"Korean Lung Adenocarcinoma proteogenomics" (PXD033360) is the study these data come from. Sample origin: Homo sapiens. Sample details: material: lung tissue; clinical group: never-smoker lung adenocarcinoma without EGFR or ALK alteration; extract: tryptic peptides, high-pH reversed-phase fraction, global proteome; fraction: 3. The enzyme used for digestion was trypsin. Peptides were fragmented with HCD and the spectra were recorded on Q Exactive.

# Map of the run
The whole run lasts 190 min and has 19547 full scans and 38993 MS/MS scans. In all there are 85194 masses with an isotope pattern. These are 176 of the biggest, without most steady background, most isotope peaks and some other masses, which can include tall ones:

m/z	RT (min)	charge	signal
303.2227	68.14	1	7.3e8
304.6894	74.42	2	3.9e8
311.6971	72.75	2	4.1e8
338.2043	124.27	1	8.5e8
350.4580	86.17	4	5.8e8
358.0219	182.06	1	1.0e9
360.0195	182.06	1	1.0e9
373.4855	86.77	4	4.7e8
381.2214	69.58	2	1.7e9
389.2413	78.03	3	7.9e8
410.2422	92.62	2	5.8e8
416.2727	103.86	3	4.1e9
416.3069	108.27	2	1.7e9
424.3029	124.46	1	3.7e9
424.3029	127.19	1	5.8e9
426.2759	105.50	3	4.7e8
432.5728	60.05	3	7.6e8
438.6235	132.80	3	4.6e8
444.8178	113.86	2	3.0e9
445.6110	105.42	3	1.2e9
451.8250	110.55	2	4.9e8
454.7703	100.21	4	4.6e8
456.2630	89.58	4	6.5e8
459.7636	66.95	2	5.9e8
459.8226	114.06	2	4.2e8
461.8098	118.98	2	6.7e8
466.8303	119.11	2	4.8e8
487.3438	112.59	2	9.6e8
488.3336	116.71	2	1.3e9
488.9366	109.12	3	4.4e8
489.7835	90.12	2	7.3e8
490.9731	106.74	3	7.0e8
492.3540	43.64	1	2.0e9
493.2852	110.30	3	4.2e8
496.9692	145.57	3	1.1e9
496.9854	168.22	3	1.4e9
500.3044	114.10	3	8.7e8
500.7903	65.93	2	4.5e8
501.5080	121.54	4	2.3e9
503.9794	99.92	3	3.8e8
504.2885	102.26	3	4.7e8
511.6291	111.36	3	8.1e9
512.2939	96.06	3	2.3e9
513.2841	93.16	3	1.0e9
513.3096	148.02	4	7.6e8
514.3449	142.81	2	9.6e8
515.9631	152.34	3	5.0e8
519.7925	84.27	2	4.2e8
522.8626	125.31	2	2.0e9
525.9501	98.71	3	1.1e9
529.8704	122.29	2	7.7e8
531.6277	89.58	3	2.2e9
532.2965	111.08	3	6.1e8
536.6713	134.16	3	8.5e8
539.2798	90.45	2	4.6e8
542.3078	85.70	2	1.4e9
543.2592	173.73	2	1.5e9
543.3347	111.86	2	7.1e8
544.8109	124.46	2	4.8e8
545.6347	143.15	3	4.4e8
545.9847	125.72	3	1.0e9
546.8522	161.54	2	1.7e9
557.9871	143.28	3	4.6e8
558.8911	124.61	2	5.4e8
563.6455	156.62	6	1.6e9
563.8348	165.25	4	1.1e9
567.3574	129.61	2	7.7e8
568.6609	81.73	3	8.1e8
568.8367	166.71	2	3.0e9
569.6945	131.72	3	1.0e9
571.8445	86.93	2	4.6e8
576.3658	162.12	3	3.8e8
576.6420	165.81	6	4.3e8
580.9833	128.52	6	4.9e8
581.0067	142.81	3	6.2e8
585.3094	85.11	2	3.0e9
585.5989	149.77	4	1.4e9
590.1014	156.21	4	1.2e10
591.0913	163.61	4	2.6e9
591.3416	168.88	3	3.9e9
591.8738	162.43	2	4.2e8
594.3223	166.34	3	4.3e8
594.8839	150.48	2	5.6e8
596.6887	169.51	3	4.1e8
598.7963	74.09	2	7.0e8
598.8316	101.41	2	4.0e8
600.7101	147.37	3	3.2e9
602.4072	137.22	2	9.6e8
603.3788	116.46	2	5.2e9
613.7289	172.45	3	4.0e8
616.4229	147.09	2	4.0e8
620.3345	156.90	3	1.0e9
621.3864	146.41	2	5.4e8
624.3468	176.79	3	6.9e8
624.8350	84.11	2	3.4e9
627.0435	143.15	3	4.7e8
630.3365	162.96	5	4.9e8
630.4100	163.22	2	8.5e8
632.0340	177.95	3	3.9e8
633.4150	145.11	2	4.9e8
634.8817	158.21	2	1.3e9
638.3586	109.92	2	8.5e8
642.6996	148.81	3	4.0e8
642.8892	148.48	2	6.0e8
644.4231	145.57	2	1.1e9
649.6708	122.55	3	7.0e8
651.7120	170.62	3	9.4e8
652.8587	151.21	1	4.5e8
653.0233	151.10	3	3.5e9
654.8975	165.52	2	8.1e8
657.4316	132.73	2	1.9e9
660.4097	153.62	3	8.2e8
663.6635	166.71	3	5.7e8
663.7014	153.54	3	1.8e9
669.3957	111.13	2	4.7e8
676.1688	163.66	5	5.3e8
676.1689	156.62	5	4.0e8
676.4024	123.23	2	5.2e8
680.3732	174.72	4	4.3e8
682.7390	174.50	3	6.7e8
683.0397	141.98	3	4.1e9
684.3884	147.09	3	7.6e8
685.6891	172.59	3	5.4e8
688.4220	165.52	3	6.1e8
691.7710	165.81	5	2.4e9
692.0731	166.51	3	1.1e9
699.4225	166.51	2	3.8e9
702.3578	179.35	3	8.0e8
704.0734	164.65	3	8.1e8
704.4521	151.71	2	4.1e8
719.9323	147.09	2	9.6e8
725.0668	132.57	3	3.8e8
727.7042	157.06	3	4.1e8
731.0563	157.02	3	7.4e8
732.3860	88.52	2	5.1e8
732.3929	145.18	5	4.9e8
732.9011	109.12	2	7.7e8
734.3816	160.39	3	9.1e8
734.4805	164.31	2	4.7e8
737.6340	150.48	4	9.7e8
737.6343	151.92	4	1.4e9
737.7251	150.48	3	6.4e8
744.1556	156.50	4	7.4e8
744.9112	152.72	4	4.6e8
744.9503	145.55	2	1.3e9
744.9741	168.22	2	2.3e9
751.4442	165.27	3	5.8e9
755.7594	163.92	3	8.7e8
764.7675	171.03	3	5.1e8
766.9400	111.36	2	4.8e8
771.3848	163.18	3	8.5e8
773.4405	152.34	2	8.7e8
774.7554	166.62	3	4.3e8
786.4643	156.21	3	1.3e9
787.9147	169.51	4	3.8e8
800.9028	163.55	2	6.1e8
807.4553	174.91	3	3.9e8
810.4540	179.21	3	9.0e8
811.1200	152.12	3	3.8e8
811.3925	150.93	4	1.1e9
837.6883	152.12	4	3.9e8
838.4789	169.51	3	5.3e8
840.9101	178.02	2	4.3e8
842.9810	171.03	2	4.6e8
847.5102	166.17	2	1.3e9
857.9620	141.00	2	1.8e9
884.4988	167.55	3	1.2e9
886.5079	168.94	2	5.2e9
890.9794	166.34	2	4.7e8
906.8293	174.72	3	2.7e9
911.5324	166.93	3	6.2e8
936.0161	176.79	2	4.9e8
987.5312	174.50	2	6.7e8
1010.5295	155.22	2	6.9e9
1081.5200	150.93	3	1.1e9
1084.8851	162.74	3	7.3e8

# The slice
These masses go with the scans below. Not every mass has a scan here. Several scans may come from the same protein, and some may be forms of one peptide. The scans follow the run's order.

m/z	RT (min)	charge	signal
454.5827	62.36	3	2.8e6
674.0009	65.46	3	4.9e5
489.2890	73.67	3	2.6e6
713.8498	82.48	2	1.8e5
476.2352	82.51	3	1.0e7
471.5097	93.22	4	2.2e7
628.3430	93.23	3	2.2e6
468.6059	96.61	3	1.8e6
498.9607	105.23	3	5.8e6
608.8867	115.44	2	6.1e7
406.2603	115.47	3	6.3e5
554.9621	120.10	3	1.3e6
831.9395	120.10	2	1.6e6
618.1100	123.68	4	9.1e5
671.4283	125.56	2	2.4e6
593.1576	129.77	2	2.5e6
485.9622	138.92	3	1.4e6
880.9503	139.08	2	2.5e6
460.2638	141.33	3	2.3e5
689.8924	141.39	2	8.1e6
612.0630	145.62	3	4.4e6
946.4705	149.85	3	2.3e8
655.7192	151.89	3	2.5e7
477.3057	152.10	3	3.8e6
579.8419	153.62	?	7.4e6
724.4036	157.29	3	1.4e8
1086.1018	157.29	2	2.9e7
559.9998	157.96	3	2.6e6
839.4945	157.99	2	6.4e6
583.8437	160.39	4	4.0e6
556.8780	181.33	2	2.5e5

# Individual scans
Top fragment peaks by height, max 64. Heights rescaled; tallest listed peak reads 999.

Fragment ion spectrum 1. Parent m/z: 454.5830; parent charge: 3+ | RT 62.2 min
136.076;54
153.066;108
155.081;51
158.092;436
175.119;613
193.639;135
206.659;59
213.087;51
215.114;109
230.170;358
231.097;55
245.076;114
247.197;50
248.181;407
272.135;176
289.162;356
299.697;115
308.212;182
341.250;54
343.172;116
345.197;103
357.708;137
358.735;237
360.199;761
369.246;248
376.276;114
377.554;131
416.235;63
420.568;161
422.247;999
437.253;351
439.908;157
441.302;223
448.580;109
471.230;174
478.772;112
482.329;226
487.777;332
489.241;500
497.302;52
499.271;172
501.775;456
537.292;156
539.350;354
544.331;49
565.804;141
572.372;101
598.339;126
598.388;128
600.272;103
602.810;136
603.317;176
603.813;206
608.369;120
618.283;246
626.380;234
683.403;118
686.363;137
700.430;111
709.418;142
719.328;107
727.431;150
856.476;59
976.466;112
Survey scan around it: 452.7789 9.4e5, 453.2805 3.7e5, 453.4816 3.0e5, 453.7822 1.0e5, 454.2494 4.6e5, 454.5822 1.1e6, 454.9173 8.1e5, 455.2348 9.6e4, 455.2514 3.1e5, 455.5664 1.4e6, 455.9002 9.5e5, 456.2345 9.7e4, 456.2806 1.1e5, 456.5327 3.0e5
Fragment ions: 175.12 -> y1 +R | 289.16 -> y3 +GG | 360.20 -> y4 +A | 489.24 -> y5 +E | 618.28 -> y6 +E | 719.33 -> y7 +T | 976.47 -> y10 +LGS | 193.64 -> b1++ +[+229.1629]-R | 437.25 -> b6++ | 501.78 -> b7++ +E | 537.29 -> b8++ +A | 565.80 -> b9++ +G | 158.09 -> y1-NH3 | 215.11 -> y2-NH3 | 272.14 -> y3-NH3 | 343.17 -> y4-NH3 | 471.23 -> y5-H2O | 600.27 -> y6-H2O | 482.33 -> b2-NH3 | 539.35 -> b3-NH3 | 626.38 -> b4-NH3 | 727.43 -> b5-NH3 | 856.48 -> b6-NH3 | 448.58 -> p-H2O+++ | 213.09 -> internal-TE-H2O | 231.10 -> internal-TE | 230.17 -> cleaved tag
Ranking:
1) [+229.1629]-RLGSTEEAGGR (almost certain, 99%)
Source protein: Transmembrane protein 41A (TMEM41A, Q96HV5)

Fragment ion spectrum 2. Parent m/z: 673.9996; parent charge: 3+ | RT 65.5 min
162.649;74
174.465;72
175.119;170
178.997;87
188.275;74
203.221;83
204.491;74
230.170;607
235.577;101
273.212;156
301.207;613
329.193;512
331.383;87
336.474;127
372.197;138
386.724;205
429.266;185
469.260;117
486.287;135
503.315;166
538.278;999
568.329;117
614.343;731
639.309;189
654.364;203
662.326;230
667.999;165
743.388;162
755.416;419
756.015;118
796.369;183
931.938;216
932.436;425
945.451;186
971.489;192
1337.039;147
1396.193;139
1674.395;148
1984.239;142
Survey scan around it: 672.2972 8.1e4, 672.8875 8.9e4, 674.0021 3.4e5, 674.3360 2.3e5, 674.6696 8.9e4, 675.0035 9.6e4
Fragment ions: 175.12 -> y1 +R | 329.19 -> y3 +GP | 386.72 -> y7++ | 538.28 -> y10++ +SSE | 639.31 -> y12++ +SD | 796.37 -> y15++ +GQE | 301.21 -> b1 +[+229.1629]-A | 429.27 -> b2 +Q | 486.29 -> b3 +G | 614.34 -> b4 +Q | 743.39 -> b5 +E | 945.45 -> b7 +SD | 654.36 -> y6-NH3 | 755.42 -> y7-NH3 | 971.49 -> y9-NH3 | 469.26 -> b3-NH3 | 273.21 -> a1 | 668.00 -> p-H2O+++ | 230.17 -> cleaved tag
Ranking:
1) [+229.1629]-AQGQESDSSETSVRGPR (almost certain, 99%)
Source protein: Histone-lysine N-methyltransferase 2A (KMT2A, Q03164)

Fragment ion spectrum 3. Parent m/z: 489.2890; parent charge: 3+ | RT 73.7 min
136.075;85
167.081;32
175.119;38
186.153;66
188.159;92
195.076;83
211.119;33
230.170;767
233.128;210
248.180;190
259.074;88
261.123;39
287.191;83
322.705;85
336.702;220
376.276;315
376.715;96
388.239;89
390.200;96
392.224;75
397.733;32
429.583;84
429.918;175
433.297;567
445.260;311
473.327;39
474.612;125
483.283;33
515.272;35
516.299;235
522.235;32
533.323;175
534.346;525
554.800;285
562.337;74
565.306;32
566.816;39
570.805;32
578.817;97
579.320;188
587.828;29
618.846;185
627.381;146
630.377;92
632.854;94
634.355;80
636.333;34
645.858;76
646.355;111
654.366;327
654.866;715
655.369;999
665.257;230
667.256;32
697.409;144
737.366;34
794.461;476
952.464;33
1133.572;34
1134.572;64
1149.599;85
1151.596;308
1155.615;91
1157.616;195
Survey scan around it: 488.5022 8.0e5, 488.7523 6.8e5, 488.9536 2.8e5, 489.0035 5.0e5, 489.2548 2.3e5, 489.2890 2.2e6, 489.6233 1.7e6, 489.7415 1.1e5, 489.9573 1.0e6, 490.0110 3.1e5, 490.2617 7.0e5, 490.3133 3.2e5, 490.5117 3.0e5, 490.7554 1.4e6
Fragment ions: 376.28 -> y1 +K[+229.1629] | 433.30 -> y2 +G | 534.35 -> y3 +T | 697.41 -> y4 +Y | 794.46 -> y5 +P | 397.73 -> y5++ | 287.19 -> b1 +[+229.1629]-G | 388.24 -> b2 +T | 445.26 -> b3 +G | 516.30 -> b4 +A | 336.70 -> b5++ +R | 655.37 -> b5-NH3 | 376.72 -> b6-NH3++ | 483.28 -> p-H2O+++ | 233.13 -> internal-PY-CO | 261.12 -> internal-PY | 136.08 -> immonium Y | 230.17 -> cleaved tag
Ranking:
1) [+229.1629]-GTGARPYTGK[+229.1629] (almost certain, 99%)
Source protein: Alanine--tRNA ligase, cytoplasmic (AARS1, P49588)

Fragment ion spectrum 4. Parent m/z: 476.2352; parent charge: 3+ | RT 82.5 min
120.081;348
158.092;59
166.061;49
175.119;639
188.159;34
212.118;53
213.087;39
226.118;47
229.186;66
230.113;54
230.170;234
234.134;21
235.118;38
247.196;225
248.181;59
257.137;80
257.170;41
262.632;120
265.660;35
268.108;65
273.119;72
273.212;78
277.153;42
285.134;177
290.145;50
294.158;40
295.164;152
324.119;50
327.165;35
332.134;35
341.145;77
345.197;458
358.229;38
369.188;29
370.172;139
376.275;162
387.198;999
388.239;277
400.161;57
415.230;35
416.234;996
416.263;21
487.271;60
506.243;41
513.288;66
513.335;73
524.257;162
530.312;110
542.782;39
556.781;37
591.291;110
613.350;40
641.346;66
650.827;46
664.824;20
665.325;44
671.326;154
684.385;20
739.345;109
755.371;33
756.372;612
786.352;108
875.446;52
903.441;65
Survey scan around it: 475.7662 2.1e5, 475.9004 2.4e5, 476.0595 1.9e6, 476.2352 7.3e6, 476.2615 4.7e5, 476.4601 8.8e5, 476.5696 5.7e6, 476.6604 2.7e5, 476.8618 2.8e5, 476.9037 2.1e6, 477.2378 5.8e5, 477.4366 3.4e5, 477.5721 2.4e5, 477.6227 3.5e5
Fragment ions: 175.12 -> y1 +R | 290.15 -> y2 +D | 387.20 -> y3 +P | 524.26 -> y4 +H | 262.63 -> y4++ | 671.33 -> y5 +F | 786.35 -> y6 +D | 345.20 -> b1 +[+229.1629]-D | 416.23 -> b2 +A | 513.29 -> b3 +P | 641.35 -> b4 +Q | 756.37 -> b5 +D | 903.44 -> b6 +F | 158.09 -> y1-NH3 | 273.12 -> y2-NH3 | 369.19 -> y3-H2O | 370.17 -> y3-NH3 | 506.24 -> y4-H2O | 739.35 -> b5-NH3 | 388.24 -> a2 | 613.35 -> a4 | 875.45 -> a6 | 213.09 -> internal-PD | 226.12 -> internal-PQ | 235.12 -> internal-HP | 257.14 -> internal-FH-CO | 285.13 -> internal-FH | 341.15 -> internal-PQD | 400.16 -> internal-DFH | 120.08 -> immonium F | 230.17 -> cleaved tag
Ranking:
1) [+229.1629]-DAPQDFHPDR (almost certain, 99%)
Source protein: Filamin-A (FLNA, P21333)

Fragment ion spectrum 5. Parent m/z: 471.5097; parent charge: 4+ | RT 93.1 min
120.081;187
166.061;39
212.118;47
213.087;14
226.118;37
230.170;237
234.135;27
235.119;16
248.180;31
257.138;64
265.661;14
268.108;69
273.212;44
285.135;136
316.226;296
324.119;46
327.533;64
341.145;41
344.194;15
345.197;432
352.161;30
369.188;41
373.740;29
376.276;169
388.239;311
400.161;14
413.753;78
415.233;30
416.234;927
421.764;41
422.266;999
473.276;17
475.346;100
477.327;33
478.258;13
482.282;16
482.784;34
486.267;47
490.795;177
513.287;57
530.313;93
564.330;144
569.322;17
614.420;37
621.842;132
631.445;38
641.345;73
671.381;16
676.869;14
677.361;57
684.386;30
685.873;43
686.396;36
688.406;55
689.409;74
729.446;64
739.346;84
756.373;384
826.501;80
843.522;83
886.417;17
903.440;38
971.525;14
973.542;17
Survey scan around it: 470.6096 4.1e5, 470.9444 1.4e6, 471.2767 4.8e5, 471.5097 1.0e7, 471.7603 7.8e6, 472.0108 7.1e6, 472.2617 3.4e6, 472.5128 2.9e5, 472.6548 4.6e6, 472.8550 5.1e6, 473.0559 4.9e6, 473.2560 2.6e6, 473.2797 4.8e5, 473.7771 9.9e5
Relative to scan 4, this peptide measures about 456.33 Da heavier. Shared peaks include that scan's b1, b2, b3, b4, b5 and b6. Moved by the same mass, divided by the ion's charge: that scan's y1 to 631.45 (y3 here), y3 to 843.52 (y5 here), y4++ to 490.80 (y6++ here).
Fragment ions: 376.28 -> y1 +K[+229.1629] | 475.35 -> y2 +V | 631.45 -> y3 +R | 316.23 -> y3++ | 373.74 -> y4++ +D | 843.52 -> y5 +P | 422.27 -> y5++ | 490.80 -> y6++ +H | 327.53 -> y6+++ | 564.33 -> y7++ +F | 621.84 -> y8++ +D | 685.87 -> y9++ +Q | 345.20 -> b1 +[+229.1629]-D | 416.23 -> b2 +A | 513.29 -> b3 +P | 641.35 -> b4 +Q | 756.37 -> b5 +D | 903.44 -> b6 +F | 614.42 -> y3-NH3 | 729.45 -> y4-NH3 | 826.50 -> y5-NH3 | 413.75 -> y5-NH3++ | 482.28 -> y6-NH3++ | 676.87 -> y9-H2O++ | 677.36 -> y9-NH3++ | 739.35 -> b5-NH3 | 886.42 -> b6-NH3 | 388.24 -> a2 | 213.09 -> internal-PD | 226.12 -> internal-PQ | 235.12 -> internal-HP | 257.14 -> internal-FH-CO | 285.14 -> internal-FH | 341.15 -> internal-PQD | 369.19 -> internal-PDR | 400.16 -> internal-DFH | 120.08 -> immonium F | 230.17 -> cleaved tag
Ranking:
1) [+229.1629]-DAPQDFHPDRVK[+229.1629] (almost certain, 99%)
Source protein: Filamin-A (FLNA, P21333)

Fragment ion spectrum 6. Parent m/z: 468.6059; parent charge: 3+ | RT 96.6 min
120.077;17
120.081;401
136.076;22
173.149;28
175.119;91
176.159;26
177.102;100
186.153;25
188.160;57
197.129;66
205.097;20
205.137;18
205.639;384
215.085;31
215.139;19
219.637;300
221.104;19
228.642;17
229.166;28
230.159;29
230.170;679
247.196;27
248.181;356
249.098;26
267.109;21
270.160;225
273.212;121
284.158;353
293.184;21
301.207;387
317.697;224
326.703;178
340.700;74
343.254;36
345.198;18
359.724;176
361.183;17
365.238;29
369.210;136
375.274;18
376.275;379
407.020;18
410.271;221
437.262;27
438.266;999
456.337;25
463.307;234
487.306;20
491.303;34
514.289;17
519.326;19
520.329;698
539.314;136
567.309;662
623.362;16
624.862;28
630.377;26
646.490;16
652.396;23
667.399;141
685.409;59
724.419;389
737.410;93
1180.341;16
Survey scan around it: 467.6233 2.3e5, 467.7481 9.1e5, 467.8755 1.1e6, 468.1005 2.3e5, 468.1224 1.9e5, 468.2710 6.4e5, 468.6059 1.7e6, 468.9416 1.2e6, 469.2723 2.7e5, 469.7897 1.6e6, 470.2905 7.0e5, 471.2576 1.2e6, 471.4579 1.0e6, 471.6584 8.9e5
Fragment ions: 376.28 -> y1 +K[+229.1629] | 463.31 -> y2 +S | 520.33 -> y3 +G | 667.40 -> y4 +F | 724.42 -> y5 +G | 301.21 -> b1 +[+229.1629]-A | 438.27 -> b2 +H | 219.64 -> b2++ | 567.31 -> b3 +E | 284.16 -> b3++ | 340.70 -> b4++ +I | 737.41 -> b5 +G | 369.21 -> b5++ | 273.21 -> a1 | 410.27 -> a2 | 539.31 -> a3 | 177.10 -> internal-GF-CO | 205.10 -> internal-GF | 249.10 -> internal-HE-H2O | 267.11 -> internal-HE | 120.08 -> immonium F | 230.17 -> cleaved tag
Ranking:
1) [+229.1629]-AHEIGFGSK[+229.1629] (almost certain, 99%)
Source protein: Parkinson disease protein 7 (PARK7, Q99497)

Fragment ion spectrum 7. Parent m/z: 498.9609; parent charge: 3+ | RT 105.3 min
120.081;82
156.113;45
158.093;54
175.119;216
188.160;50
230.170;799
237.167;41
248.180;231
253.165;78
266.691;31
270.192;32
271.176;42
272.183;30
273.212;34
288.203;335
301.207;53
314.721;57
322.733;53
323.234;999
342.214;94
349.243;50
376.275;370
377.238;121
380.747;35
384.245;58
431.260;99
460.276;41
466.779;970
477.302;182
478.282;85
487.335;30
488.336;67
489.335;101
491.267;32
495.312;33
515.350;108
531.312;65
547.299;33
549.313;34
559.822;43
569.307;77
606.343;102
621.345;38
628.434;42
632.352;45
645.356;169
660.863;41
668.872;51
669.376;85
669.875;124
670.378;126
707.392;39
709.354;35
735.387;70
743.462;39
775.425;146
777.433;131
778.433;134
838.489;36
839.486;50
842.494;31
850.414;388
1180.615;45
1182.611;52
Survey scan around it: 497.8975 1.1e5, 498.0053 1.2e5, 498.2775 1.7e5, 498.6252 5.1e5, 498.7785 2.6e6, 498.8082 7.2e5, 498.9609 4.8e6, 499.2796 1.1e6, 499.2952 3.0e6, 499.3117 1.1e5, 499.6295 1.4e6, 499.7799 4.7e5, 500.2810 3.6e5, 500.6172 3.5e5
Fragment ions: 376.28 -> y1 +K[+229.1629] | 266.69 -> y2++ +R | 323.23 -> y3++ +L | 380.75 -> y4++ +D | 559.82 -> y7++ +TQE | 377.24 -> b1 +[+229.1629]-F | 478.28 -> b2 +T | 606.34 -> b3 +Q | 735.39 -> b4 +E | 850.41 -> b5 +D | 515.35 -> y2-NH3 | 628.43 -> y3-NH3 | 314.72 -> y3-NH3++ | 743.46 -> y4-NH3 | 460.28 -> b2-H2O | 349.24 -> a1 | 707.39 -> a4 | 120.08 -> immonium F | 230.17 -> cleaved tag
Ranking:
1) [+229.1629]-FTQEDLRK[+229.1629] (almost certain, 99%)
Source protein: Chondroitin sulfate proteoglycan 4 (CSPG4, Q6UVK1)

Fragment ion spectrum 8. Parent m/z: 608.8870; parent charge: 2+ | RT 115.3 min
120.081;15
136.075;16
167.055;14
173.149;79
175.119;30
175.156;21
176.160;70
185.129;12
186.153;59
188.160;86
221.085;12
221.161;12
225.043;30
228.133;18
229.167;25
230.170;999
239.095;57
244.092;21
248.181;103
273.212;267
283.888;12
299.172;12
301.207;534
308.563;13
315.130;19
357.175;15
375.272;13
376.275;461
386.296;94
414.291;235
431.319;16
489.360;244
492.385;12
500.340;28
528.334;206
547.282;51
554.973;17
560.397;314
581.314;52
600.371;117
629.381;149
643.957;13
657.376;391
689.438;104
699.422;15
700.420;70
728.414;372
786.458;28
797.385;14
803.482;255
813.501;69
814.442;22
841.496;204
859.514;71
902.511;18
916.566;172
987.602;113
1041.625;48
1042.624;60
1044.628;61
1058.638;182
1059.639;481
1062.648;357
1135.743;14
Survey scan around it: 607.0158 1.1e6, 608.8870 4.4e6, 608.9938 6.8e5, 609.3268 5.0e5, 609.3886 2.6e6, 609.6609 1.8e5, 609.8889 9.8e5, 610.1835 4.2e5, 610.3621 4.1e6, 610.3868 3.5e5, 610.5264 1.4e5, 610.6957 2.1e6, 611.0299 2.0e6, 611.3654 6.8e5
Fragment ions: 376.28 -> y1 +K[+229.1629] | 489.36 -> y2 +L | 560.40 -> y3 +A | 689.44 -> y4 +E | 803.48 -> y5 +N | 916.57 -> y6 +L | 301.21 -> b1 +[+229.1629]-A | 414.29 -> b2 +L | 528.33 -> b3 +N | 657.38 -> b4 +E | 728.41 -> b5 +A | 841.50 -> b6 +L | 786.46 -> y5-NH3 | 273.21 -> a1 | 386.30 -> a2 | 500.34 -> a3 | 629.38 -> a4 | 700.42 -> a5 | 813.50 -> a6 | 600.37 -> p-NH3++ | 185.13 -> internal-AL | 228.13 -> internal-LN | 244.09 -> internal-NE | 315.13 -> internal-NEA | 357.18 -> internal-LNE | 230.17 -> cleaved tag
Ranking:
1) [+229.1629]-ALNEALK[+229.1629] (almost certain, 99%)
Source protein: Alanine--tRNA ligase, cytoplasmic (AARS1, P49588)

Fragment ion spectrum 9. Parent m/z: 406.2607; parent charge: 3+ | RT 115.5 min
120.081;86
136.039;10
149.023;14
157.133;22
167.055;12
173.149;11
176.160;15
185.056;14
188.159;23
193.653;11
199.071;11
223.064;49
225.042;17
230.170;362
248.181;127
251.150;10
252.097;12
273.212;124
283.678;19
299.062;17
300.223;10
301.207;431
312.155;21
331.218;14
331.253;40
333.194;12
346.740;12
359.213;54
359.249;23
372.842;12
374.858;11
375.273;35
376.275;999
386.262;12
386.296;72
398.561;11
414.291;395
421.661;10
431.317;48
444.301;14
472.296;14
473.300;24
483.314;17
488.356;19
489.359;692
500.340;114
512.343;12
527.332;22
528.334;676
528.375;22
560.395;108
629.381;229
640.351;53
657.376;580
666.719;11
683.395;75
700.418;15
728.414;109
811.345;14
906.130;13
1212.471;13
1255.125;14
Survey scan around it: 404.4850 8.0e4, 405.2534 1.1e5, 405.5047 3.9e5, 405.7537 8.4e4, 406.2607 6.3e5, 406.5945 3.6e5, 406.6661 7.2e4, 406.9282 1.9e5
The same neutral mass as scan 8, in a different charge state and at about the same time. Recurring here: scan 8's b1, b2, b3, b4, b5, y1, y2 and y3.
Fragment ions: 376.28 -> y1 +K[+229.1629] | 489.36 -> y2 +L | 560.40 -> y3 +A | 301.21 -> b1 +[+229.1629]-A | 414.29 -> b2 +L | 528.33 -> b3 +N | 657.38 -> b4 +E | 728.41 -> b5 +A | 359.25 -> y1-NH3 | 640.35 -> b4-NH3 | 273.21 -> a1 | 386.30 -> a2 | 500.34 -> a3 | 629.38 -> a4 | 700.42 -> a5 | 230.17 -> cleaved tag
Ranking:
1) [+229.1629]-ALNEALK[+229.1629] (almost certain, 98%)
Source protein: Alanine--tRNA ligase, cytoplasmic (AARS1, P49588)

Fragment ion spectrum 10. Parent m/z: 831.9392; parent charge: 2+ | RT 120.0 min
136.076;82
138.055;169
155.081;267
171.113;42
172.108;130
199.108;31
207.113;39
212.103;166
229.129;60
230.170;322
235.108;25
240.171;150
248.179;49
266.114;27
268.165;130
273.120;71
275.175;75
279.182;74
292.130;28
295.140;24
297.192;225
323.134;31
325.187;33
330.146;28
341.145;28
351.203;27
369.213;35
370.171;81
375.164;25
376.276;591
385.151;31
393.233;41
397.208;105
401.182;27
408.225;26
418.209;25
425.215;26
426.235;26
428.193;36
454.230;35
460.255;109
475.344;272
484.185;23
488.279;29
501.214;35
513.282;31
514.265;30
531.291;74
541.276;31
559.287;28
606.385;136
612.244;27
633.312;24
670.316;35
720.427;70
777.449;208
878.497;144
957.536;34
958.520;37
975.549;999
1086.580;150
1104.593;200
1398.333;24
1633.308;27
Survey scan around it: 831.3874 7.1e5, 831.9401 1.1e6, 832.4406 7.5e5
Fragment ions: 376.28 -> y1 +K[+229.1629] | 475.34 -> y2 +V | 606.39 -> y3 +M | 720.43 -> y4 +N | 777.45 -> y5 +G | 878.50 -> y6 +T | 975.55 -> y7 +P | 488.28 -> y7++ | 1104.59 -> y8 +E | 235.11 -> b2 +AY | 292.13 -> b3 +G | 559.29 -> b6 +PGI | 957.54 -> y7-H2O | 958.52 -> y7-NH3 | 1086.58 -> y8-H2O | 428.19 -> b5-H2O | 541.28 -> b6-H2O | 670.32 -> b7-H2O | 207.11 -> a2 | 531.29 -> a6 | 155.08 -> internal-GP | 171.11 -> internal-GI | 199.11 -> internal-PT | 212.10 -> internal-GPG | 268.17 -> internal-PGI | 273.12 -> internal-TGN | 325.19 -> internal-GPGI | 370.17 -> internal-PTGN | 375.16 -> internal-YGPG | 397.21 -> internal-PGIE | 501.21 -> internal-PTGNM | 136.08 -> immonium Y | 230.17 -> cleaved tag
Ranking:
1) AYGPGIEPTGNMVK[+229.1629] (almost certain, 99%)
Source protein: Filamin-A (FLNA, P21333)

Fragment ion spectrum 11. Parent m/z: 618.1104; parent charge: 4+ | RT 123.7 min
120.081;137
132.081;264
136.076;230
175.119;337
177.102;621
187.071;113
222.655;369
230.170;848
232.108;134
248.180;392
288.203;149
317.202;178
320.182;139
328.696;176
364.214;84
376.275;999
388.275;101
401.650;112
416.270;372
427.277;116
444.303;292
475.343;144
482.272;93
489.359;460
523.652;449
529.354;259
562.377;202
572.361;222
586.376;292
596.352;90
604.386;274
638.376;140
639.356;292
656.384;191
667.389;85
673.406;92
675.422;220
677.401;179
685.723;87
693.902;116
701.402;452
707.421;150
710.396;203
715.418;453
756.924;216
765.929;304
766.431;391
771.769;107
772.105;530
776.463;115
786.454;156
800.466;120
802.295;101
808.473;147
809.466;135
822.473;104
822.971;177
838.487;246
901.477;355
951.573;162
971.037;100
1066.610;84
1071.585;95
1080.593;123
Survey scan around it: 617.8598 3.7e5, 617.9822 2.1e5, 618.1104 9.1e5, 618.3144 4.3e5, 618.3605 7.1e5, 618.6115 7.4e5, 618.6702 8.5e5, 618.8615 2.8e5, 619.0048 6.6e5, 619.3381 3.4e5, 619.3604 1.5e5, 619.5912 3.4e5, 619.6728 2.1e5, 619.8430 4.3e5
Fragment ions: 175.12 -> y1 +R | 288.20 -> y2 +L | 444.30 -> y3 +R | 222.66 -> y3++ | 656.38 -> y5 +PD | 328.70 -> y5++ | 364.21 -> y6++ +A | 523.65 -> y12+++ | 971.04 -> y16++ | 317.20 -> b1 +[+229.1629]-S | 416.27 -> b2 +V | 529.35 -> b3 +L | 586.38 -> b4 +G | 715.42 -> b5 +E | 786.45 -> b6 +A | 901.48 -> b7 +D | 693.90 -> b9++ +QK[+229.1629] | 765.93 -> b11++ +GS | 822.47 -> b12++ +L | 427.28 -> y3-NH3 | 638.38 -> y5-H2O | 639.36 -> y5-NH3 | 320.18 -> y5-NH3++ | 710.40 -> y6-NH3 | 808.47 -> y7-H2O | 809.47 -> y7-NH3 | 776.46 -> y12-NH3++ | 756.92 -> b11-H2O++ | 388.28 -> a2 | 187.07 -> internal-GE | 482.27 -> internal-PDRL | 230.17 -> cleaved tag | 766.43 -> b11++ M+1 | 822.97 -> b12++ M+1
Ranking:
1) [+229.1629]-SVLGEADQK[+229.1629]GSLVAPDRLR (almost certain, 99%)
Source protein: Alanine--tRNA ligase, cytoplasmic (AARS1, P49588)
Likely interfering peptide: [+229.1629]-TLQEVTEM[+15.9949]DSVK[+229.1629] (3+), giving 376.28 -> y1 | 475.34 -> y2 | 562.38 -> y3 | 572.36 -> b3 | 677.40 -> y4 | 701.40 -> b4 | 800.47 -> b5

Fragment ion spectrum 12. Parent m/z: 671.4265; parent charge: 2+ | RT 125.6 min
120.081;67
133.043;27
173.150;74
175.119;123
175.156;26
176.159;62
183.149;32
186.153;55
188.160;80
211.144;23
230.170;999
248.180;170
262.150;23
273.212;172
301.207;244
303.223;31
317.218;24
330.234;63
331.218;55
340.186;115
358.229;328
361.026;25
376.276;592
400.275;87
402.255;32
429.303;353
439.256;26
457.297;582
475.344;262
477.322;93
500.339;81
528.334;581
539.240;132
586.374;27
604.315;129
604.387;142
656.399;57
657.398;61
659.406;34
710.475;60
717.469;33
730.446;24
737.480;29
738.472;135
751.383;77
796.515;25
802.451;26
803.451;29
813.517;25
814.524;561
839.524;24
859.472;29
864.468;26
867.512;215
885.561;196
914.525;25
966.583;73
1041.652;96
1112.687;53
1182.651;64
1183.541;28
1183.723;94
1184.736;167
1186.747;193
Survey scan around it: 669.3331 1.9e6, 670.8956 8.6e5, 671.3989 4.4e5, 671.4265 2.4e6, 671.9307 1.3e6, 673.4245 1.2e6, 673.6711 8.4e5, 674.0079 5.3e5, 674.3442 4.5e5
Fragment ions: 376.28 -> y1 +K[+229.1629] | 475.34 -> y2 +V | 604.39 -> y3 +Q[+0.9840] | 717.47 -> y4 +L | 814.52 -> y5 +P | 885.56 -> y6 +A | 1041.65 -> y8 +GV | 301.21 -> b1 +[+229.1629]-A | 358.23 -> b2 +G | 457.30 -> b3 +V | 528.33 -> b4 +A | 738.47 -> b6 +PL | 867.51 -> b7 +Q[+0.9840] | 966.58 -> b8 +V | 586.37 -> y3-H2O | 273.21 -> a1 | 330.23 -> a2 | 429.30 -> a3 | 500.34 -> a4 | 710.48 -> a6 | 839.52 -> a7 | 183.15 -> internal-PL-CO | 211.14 -> internal-PL | 340.19 -> internal-PLQ[+0.9840] | 439.26 -> internal-PLQ[+0.9840]V | 230.17 -> cleaved tag
Ranking:
1) [+229.1629]-AGVAPLQ[+0.9840]VK[+229.1629] (almost certain, 99%)
Source protein: Filamin-A (FLNA, P21333)

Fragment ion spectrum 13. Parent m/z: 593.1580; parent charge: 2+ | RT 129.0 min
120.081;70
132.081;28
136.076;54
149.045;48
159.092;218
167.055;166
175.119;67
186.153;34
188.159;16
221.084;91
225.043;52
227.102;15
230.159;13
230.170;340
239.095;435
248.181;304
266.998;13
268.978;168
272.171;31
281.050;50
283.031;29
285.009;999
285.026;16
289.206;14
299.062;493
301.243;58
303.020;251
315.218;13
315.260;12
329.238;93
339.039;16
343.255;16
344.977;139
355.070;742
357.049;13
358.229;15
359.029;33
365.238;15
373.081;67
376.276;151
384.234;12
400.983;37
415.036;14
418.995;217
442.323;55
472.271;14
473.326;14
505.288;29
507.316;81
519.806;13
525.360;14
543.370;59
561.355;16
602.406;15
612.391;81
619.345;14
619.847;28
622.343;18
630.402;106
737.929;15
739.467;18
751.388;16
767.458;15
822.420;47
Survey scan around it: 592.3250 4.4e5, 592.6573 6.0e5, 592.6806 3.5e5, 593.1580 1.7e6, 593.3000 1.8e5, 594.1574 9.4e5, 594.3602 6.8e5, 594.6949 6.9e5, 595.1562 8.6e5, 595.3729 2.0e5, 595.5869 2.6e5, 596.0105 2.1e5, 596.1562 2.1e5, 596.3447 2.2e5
Fragment ions: no ion series assigned
Ranking: no peptide assigned

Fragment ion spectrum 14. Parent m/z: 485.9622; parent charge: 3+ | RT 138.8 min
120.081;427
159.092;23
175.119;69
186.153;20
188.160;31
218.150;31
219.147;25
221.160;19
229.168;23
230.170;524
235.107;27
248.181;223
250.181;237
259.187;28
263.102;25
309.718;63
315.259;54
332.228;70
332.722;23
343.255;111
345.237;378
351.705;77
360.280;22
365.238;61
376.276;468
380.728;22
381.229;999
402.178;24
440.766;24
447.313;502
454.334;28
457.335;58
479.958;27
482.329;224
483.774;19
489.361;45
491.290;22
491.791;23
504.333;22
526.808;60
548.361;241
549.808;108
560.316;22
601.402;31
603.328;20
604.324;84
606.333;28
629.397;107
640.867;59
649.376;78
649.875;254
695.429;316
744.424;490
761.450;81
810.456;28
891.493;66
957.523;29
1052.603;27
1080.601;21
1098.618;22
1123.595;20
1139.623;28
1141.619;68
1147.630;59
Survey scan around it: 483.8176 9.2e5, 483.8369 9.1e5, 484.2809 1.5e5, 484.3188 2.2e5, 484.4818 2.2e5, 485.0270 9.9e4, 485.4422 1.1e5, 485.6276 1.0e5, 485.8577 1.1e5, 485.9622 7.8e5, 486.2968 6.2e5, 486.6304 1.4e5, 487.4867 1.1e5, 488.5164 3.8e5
Fragment ions: 376.28 -> y1 +K[+229.1629] | 447.31 -> y2 +A | 548.36 -> y3 +T | 695.43 -> y4 +F | 810.46 -> y5 +D | 957.52 -> y6 +F | 343.26 -> b1 +[+229.1629]-L | 250.18 -> b2++ +R | 761.45 -> b4 +FD | 381.23 -> b4++ | 1080.60 -> b7 +FTA | 482.33 -> b2-NH3 | 629.40 -> b3-NH3 | 744.42 -> b4-NH3 | 891.49 -> b5-NH3 | 315.26 -> a1 | 1052.60 -> a7 | 479.96 -> p-H2O+++ | 235.11 -> internal-FD-CO | 263.10 -> internal-FD | 120.08 -> immonium F | 230.17 -> cleaved tag
Ranking:
1) [+229.1629]-LRFDFTAK[+229.1629] (almost certain, 99%)
Source protein: Alanine--tRNA ligase, cytoplasmic (AARS1, P49588)

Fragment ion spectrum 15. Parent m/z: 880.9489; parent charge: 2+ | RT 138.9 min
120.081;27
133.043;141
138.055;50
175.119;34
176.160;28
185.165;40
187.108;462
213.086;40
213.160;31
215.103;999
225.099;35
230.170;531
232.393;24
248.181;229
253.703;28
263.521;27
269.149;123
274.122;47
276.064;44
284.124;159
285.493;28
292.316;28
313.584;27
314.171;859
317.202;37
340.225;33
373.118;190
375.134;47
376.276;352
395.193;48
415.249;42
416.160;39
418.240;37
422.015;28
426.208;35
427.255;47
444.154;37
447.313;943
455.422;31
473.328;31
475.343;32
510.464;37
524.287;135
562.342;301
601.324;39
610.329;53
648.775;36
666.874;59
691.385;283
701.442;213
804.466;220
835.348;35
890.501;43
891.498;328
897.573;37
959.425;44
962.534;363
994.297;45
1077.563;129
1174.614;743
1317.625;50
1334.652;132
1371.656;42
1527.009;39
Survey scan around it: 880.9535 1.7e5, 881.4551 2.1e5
Fragment ions: 376.28 -> y1 +K[+229.1629] | 447.31 -> y2 +A | 562.34 -> y3 +D | 691.39 -> y4 +E | 804.47 -> y5 +L | 891.50 -> y6 +S | 962.53 -> y7 +A | 1077.56 -> y8 +D | 1174.61 -> y9 +P | 1334.65 -> y10 +C[+57.0215] | 215.10 -> b2 +DV | 314.17 -> b3 +V | 427.26 -> b4 +I | 1317.63 -> y10-NH3 | 187.11 -> a2 | 185.17 -> internal-VI-CO | 213.09 -> internal-PD | 213.16 -> internal-VI | 274.12 -> internal-IC[+57.0215] | 284.12 -> internal-PDA | 373.12 -> internal-C[+57.0215]PD | 444.15 -> internal-C[+57.0215]PDA | 133.04 -> immonium C(cam) | 230.17 -> cleaved tag
Ranking:
1) DVVIC[+57.0215]PDASLEDAK[+229.1629] (almost certain, 99%)
Source protein: Parkinson disease protein 7 (PARK7, Q99497)

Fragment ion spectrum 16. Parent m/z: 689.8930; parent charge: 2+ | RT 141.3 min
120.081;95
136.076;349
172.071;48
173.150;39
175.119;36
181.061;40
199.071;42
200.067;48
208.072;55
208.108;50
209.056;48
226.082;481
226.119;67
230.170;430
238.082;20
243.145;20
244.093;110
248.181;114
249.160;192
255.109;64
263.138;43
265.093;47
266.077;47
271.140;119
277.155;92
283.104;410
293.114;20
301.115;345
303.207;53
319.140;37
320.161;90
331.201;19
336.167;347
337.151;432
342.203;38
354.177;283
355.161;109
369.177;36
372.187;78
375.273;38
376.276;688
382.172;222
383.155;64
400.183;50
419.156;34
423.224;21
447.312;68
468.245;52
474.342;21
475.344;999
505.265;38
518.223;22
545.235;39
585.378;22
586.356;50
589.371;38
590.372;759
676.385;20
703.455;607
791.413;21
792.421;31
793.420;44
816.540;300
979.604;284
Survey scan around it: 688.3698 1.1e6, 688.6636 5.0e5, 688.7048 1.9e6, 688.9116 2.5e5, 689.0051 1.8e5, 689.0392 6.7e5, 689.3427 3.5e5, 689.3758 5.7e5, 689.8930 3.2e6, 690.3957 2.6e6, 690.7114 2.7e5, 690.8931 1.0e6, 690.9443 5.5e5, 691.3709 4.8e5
Fragment ions: 376.28 -> y1 +K[+229.1629] | 475.34 -> y2 +V | 590.37 -> y3 +D | 703.46 -> y4 +I | 816.54 -> y5 +L | 979.60 -> y6 +Y | 244.09 -> b2 +EN | 301.12 -> b3 +G | 400.18 -> b4 +V | 226.08 -> b2-H2O | 283.10 -> b3-H2O | 382.17 -> b4-H2O | 383.16 -> b4-NH3 | 545.24 -> b5-H2O | 372.19 -> a4 | 172.07 -> internal-NG | 249.16 -> internal-YL-CO | 263.14 -> internal-VY | 271.14 -> internal-NGV | 277.16 -> internal-YL | 320.16 -> internal-GVY | 342.20 -> internal-LID | 505.27 -> internal-YLID | 136.08 -> immonium Y | 230.17 -> cleaved tag
Ranking:
1) ENGVYLIDVK[+229.1629] (almost certain, 99%)
Source protein: Filamin-A (FLNA, P21333)

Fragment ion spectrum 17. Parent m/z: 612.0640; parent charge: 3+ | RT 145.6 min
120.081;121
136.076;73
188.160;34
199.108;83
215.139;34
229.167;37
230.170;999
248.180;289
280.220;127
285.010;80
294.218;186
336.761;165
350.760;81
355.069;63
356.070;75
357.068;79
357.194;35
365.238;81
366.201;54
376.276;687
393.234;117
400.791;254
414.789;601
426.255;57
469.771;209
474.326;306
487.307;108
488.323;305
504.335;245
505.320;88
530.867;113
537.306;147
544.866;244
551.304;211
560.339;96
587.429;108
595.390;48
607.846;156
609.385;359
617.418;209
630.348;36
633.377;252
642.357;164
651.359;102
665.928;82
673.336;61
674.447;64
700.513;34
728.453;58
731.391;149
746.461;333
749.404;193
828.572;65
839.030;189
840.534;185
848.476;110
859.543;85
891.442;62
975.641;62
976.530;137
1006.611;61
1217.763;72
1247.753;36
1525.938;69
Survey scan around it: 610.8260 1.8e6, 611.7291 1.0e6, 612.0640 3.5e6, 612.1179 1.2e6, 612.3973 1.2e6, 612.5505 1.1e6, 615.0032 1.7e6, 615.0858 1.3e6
Fragment ions: 376.28 -> y1 +K[+229.1629] | 504.34 -> y2 +Q | 617.42 -> y3 +L | 746.46 -> y4 +E | 859.54 -> y5 +L | 1006.61 -> y6 +F | 1247.75 -> y8 +LQ | 587.43 -> b1 +[+229.1629]-K[+229.1629] | 294.22 -> b1++ | 700.51 -> b2 +L | 350.76 -> b2++ | 828.57 -> b3 +Q | 414.79 -> b3++ | 975.64 -> b4 +F | 488.32 -> b4++ | 544.87 -> b5++ +L | 1217.76 -> b6 +E | 609.39 -> b6++ | 665.93 -> b7++ +L | 487.31 -> y2-NH3 | 728.45 -> y4-H2O | 120.08 -> immonium F | 230.17 -> cleaved tag
Ranking:
1) [+229.1629]-K[+229.1629]LQFLELQK[+229.1629] (almost certain, 99%)
Source protein: RAD50-interacting protein 1 (RINT1, Q6NUQ1)

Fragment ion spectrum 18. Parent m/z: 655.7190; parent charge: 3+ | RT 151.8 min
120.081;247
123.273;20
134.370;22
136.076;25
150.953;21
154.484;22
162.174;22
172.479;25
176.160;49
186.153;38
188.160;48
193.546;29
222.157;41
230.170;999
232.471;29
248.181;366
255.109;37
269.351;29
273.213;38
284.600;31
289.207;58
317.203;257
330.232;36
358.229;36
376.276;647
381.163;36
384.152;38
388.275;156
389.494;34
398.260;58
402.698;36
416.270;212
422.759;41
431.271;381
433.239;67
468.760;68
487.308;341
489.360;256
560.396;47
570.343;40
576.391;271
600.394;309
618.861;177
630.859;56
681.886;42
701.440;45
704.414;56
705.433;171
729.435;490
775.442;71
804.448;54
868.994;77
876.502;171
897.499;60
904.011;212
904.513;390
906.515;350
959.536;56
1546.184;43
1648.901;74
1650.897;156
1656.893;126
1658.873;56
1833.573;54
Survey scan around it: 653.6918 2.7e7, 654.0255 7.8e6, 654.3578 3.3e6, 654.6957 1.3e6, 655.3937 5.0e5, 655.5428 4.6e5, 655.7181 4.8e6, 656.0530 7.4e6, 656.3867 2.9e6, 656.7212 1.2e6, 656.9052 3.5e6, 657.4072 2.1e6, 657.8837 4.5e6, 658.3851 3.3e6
Fragment ions: 376.28 -> y1 +K[+229.1629] | 489.36 -> y2 +I | 576.39 -> y3 +S | 705.43 -> y4 +E | 431.27 -> y5++ +R | 618.86 -> y8++ +FLD | 775.44 -> y11++ +ALE | 317.20 -> b1 +[+229.1629]-S | 416.27 -> b2 +V | 487.31 -> b3 +A | 600.39 -> b4 +L | 729.44 -> b5 +E | 876.50 -> b6 +F | 630.86 -> b9++ +LDR | 422.76 -> y5-NH3++ | 959.54 -> y6-NH3 | 398.26 -> b2-H2O | 289.21 -> a1 | 388.28 -> a2 | 701.44 -> a5 | 120.08 -> immonium F | 230.17 -> cleaved tag
Ranking:
1) [+229.1629]-SVALEFLDRESIK[+229.1629] (almost certain, 99%)
Source protein: Filamin-A (FLNA, P21333) (or a close relative)

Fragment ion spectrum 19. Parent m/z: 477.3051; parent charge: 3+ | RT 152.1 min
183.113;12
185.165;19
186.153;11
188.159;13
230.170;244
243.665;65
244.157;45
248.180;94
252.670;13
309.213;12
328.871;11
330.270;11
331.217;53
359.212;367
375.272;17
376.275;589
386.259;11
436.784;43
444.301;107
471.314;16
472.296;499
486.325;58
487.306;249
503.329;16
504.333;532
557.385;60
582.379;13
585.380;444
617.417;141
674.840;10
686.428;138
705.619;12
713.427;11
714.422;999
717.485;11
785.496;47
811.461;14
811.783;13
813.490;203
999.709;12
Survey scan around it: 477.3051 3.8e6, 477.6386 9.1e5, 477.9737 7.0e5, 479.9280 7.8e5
Fragment ions: 376.28 -> y1 +K[+229.1629] | 504.33 -> y2 +Q | 252.67 -> y2++ | 617.42 -> y3 +L | 309.21 -> y3++ | 359.21 -> b1 +[+229.1629]-E | 472.30 -> b2 +I | 585.38 -> b3 +I | 714.42 -> b4 +E | 813.49 -> b5 +V | 486.33 -> y2-H2O | 487.31 -> y2-NH3 | 244.16 -> y2-NH3++ | 331.22 -> a1 | 444.30 -> a2 | 557.39 -> a3 | 686.43 -> a4 | 785.50 -> a5 | 230.17 -> cleaved tag
Ranking:
1) [+229.1629]-EIIEVLQK[+229.1629] (almost certain, 99%)
Source protein: Pumilio homolog 3 (PUM3, Q15397)

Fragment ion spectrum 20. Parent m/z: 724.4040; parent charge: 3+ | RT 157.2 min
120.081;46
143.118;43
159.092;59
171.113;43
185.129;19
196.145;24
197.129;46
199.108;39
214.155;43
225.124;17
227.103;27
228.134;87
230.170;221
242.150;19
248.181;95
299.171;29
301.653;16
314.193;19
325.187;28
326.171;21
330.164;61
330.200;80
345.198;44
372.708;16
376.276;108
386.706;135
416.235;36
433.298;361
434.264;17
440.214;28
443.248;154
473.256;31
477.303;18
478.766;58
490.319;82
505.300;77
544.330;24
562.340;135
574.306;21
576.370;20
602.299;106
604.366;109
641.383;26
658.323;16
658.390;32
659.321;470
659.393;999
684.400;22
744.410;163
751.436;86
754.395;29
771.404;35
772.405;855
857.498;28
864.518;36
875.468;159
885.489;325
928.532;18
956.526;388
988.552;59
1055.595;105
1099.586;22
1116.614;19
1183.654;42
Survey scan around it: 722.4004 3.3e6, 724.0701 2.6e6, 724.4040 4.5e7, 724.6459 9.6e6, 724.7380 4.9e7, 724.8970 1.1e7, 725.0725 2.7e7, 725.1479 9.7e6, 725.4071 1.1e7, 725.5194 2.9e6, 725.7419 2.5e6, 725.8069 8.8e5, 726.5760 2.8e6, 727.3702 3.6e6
Fragment ions: 376.28 -> y1 +K[+229.1629] | 433.30 -> y2 +G | 562.34 -> y3 +E | 659.39 -> y4 +P | 330.20 -> y4++ | 875.47 -> y6 +TD | 988.55 -> y7 +I | 1116.61 -> y8 +Q | 345.20 -> b1 +[+229.1629]-D | 416.24 -> b2 +A | 473.26 -> b3 +G | 602.30 -> b4 +E | 659.32 -> b5 +G | 772.41 -> b6 +L | 885.49 -> b7 +L | 956.53 -> b8 +A | 1055.60 -> b9 +V | 1183.65 -> b10 +Q | 544.33 -> y3-H2O | 641.38 -> y4-H2O | 1099.59 -> y8-NH3 | 754.40 -> b6-H2O | 574.31 -> a4 | 744.41 -> a6 | 857.50 -> a7 | 928.53 -> a8 | 143.12 -> internal-GL-CO | 171.11 -> internal-GL | 185.13 -> internal-LA | 199.11 -> internal-PE-CO | 214.16 -> internal-QI-CO | 227.10 -> internal-PE | 228.13 -> internal-VQ | 242.15 -> internal-QI | 299.17 -> internal-AVQ | 330.16 -> internal-ITD | 230.17 -> cleaved tag
Ranking:
1) [+229.1629]-DAGEGLLAVQITDPEGK[+229.1629] (almost certain, 99%)
Source protein: Filamin-A (FLNA, P21333)

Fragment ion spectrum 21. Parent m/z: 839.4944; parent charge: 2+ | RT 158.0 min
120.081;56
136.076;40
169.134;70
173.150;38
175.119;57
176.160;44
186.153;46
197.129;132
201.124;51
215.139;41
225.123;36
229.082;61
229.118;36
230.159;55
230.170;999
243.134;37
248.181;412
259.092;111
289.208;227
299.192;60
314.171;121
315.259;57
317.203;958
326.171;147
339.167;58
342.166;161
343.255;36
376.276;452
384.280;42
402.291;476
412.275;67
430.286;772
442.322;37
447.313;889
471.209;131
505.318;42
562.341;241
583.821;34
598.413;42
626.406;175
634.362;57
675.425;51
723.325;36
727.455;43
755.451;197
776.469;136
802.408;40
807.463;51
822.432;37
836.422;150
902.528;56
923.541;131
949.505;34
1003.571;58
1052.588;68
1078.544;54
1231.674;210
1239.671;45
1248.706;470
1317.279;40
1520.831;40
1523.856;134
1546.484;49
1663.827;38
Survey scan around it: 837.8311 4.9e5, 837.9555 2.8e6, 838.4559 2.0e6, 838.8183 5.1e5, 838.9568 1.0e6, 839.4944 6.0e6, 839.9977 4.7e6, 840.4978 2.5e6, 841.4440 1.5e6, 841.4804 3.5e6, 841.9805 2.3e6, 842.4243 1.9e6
Fragment ions: 376.28 -> y1 +K[+229.1629] | 447.31 -> y2 +A | 562.34 -> y3 +D | 675.43 -> y4 +I | 776.47 -> y5 +T | 923.54 -> y6 +F | 1052.59 -> y7 +E | 1248.71 -> y9 +PV | 317.20 -> b1 +[+229.1629]-S | 430.29 -> b2 +L | 626.41 -> b4 +PV | 755.45 -> b5 +E | 902.53 -> b6 +F | 1003.57 -> b7 +T | 1231.67 -> b9 +ID | 412.28 -> b2-H2O | 289.21 -> a1 | 402.29 -> a2 | 598.41 -> a4 | 727.46 -> a5 | 169.13 -> internal-PV-CO | 197.13 -> internal-PV | 201.12 -> internal-VE-CO | 215.14 -> internal-TI | 229.12 -> internal-VE | 326.17 -> internal-PVE | 120.08 -> immonium F | 230.17 -> cleaved tag
Ranking:
1) [+229.1629]-SLPVEFTIDAK[+229.1629] (almost certain, 99%)
Source protein: Filamin-A (FLNA, P21333)

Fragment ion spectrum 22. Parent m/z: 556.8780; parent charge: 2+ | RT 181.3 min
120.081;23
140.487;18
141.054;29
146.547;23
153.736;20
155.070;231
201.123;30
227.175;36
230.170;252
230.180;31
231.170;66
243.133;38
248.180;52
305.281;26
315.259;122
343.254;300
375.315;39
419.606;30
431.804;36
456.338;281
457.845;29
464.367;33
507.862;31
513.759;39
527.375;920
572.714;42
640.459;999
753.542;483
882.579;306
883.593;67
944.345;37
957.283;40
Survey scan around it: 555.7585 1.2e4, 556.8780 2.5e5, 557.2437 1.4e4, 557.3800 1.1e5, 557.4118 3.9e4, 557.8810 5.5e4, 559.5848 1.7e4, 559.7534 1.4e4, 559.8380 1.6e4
Fragment ions: 231.17 -> y2 +VL | 343.25 -> b1 +[+229.1629]-L | 456.34 -> b2 +I | 527.38 -> b3 +A | 640.46 -> b4 +L | 753.54 -> b5 +L | 882.58 -> b6 +E | 315.26 -> a1 | 227.18 -> internal-LL | 243.13 -> internal-LE | 230.17 -> cleaved tag
Ranking:
1) [+229.1629]-LIALLEVL (about even, 50%)
2) [+229.1629]-LLALLEVL (about even, 50%)
Mass alone cannot separate the I and L versions.
Source protein: Filamin-A (FLNA, P21333) (or a close relative)

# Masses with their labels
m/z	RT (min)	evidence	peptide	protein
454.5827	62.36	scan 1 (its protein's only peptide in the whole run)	[+229.1629]-RLGSTEEAGGR	TMEM41A (rests on one peptide)
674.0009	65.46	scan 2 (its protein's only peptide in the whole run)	[+229.1629]-AQGQESDSSETSVRGPR	KMT2A (rests on one peptide)
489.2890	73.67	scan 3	[+229.1629]-GTGARPYTGK[+229.1629]	AARS1
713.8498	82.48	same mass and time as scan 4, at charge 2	[+229.1629]-DAPQDFHPDR	FLNA
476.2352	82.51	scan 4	[+229.1629]-DAPQDFHPDR	FLNA
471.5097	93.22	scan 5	[+229.1629]-DAPQDFHPDRVK[+229.1629]	FLNA
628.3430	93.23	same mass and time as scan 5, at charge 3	[+229.1629]-DAPQDFHPDRVK[+229.1629]	FLNA
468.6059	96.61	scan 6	[+229.1629]-AHEIGFGSK[+229.1629]	PARK7
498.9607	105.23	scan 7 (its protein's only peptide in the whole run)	[+229.1629]-FTQEDLRK[+229.1629]	CSPG4 (rests on one peptide)
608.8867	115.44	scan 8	[+229.1629]-ALNEALK[+229.1629]	AARS1
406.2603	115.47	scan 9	[+229.1629]-ALNEALK[+229.1629]	AARS1
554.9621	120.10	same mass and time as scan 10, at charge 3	AYGPGIEPTGNMVK[+229.1629]	FLNA
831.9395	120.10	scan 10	AYGPGIEPTGNMVK[+229.1629]	FLNA
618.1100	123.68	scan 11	[+229.1629]-SVLGEADQK[+229.1629]GSLVAPDRLR	AARS1
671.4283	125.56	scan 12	[+229.1629]-AGVAPLQ[+0.9840]VK[+229.1629]	FLNA
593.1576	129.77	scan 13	unassigned	-
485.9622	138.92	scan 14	[+229.1629]-LRFDFTAK[+229.1629]	AARS1
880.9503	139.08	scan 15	DVVIC[+57.0215]PDASLEDAK[+229.1629]	PARK7
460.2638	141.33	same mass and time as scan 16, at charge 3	ENGVYLIDVK[+229.1629]	FLNA
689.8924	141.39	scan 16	ENGVYLIDVK[+229.1629]	FLNA
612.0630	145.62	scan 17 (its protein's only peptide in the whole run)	[+229.1629]-K[+229.1629]LQFLELQK[+229.1629]	RINT1 (rests on one peptide)
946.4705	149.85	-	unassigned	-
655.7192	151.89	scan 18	[+229.1629]-SVALEFLDRESIK[+229.1629]	FLNA (or a close relative)
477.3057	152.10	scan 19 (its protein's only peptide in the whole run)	[+229.1629]-EIIEVLQK[+229.1629]	PUM3 (rests on one peptide)
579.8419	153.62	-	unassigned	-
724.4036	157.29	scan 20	[+229.1629]-DAGEGLLAVQITDPEGK[+229.1629]	FLNA
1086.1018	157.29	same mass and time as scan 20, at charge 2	[+229.1629]-DAGEGLLAVQITDPEGK[+229.1629]	FLNA
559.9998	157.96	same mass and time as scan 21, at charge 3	[+229.1629]-SLPVEFTIDAK[+229.1629]	FLNA
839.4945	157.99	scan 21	[+229.1629]-SLPVEFTIDAK[+229.1629]	FLNA
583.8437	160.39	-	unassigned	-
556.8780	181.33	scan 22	[+229.1629]-LIALLEVL (I or L uncertain)	FLNA (or a close relative)

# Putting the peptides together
- Scans 3, 8, 9, 11 and 14: 4 peptides of Alanine--tRNA ligase, cytoplasmic (AARS1, P49588). These scans cover residues 273-282, 617-641 and 870-876 of its 968 residues.
- Scans 4, 5, 10, 12, 16, 18, 20, 21 and 22: 9 peptides of Filamin-A (FLNA, P21333). These scans cover residues 77-84, 108-120, 286-299, 665-676, 1478-1486, 1563-1590 and 2396-2405 of its 2647 residues. 2 of the peptides could also come from a close relative.
- Scans 6 and 15: 2 peptides of Parkinson disease protein 7 (PARK7, Q99497). These scans cover residues 49-62 and 114-122 of its 189 residues.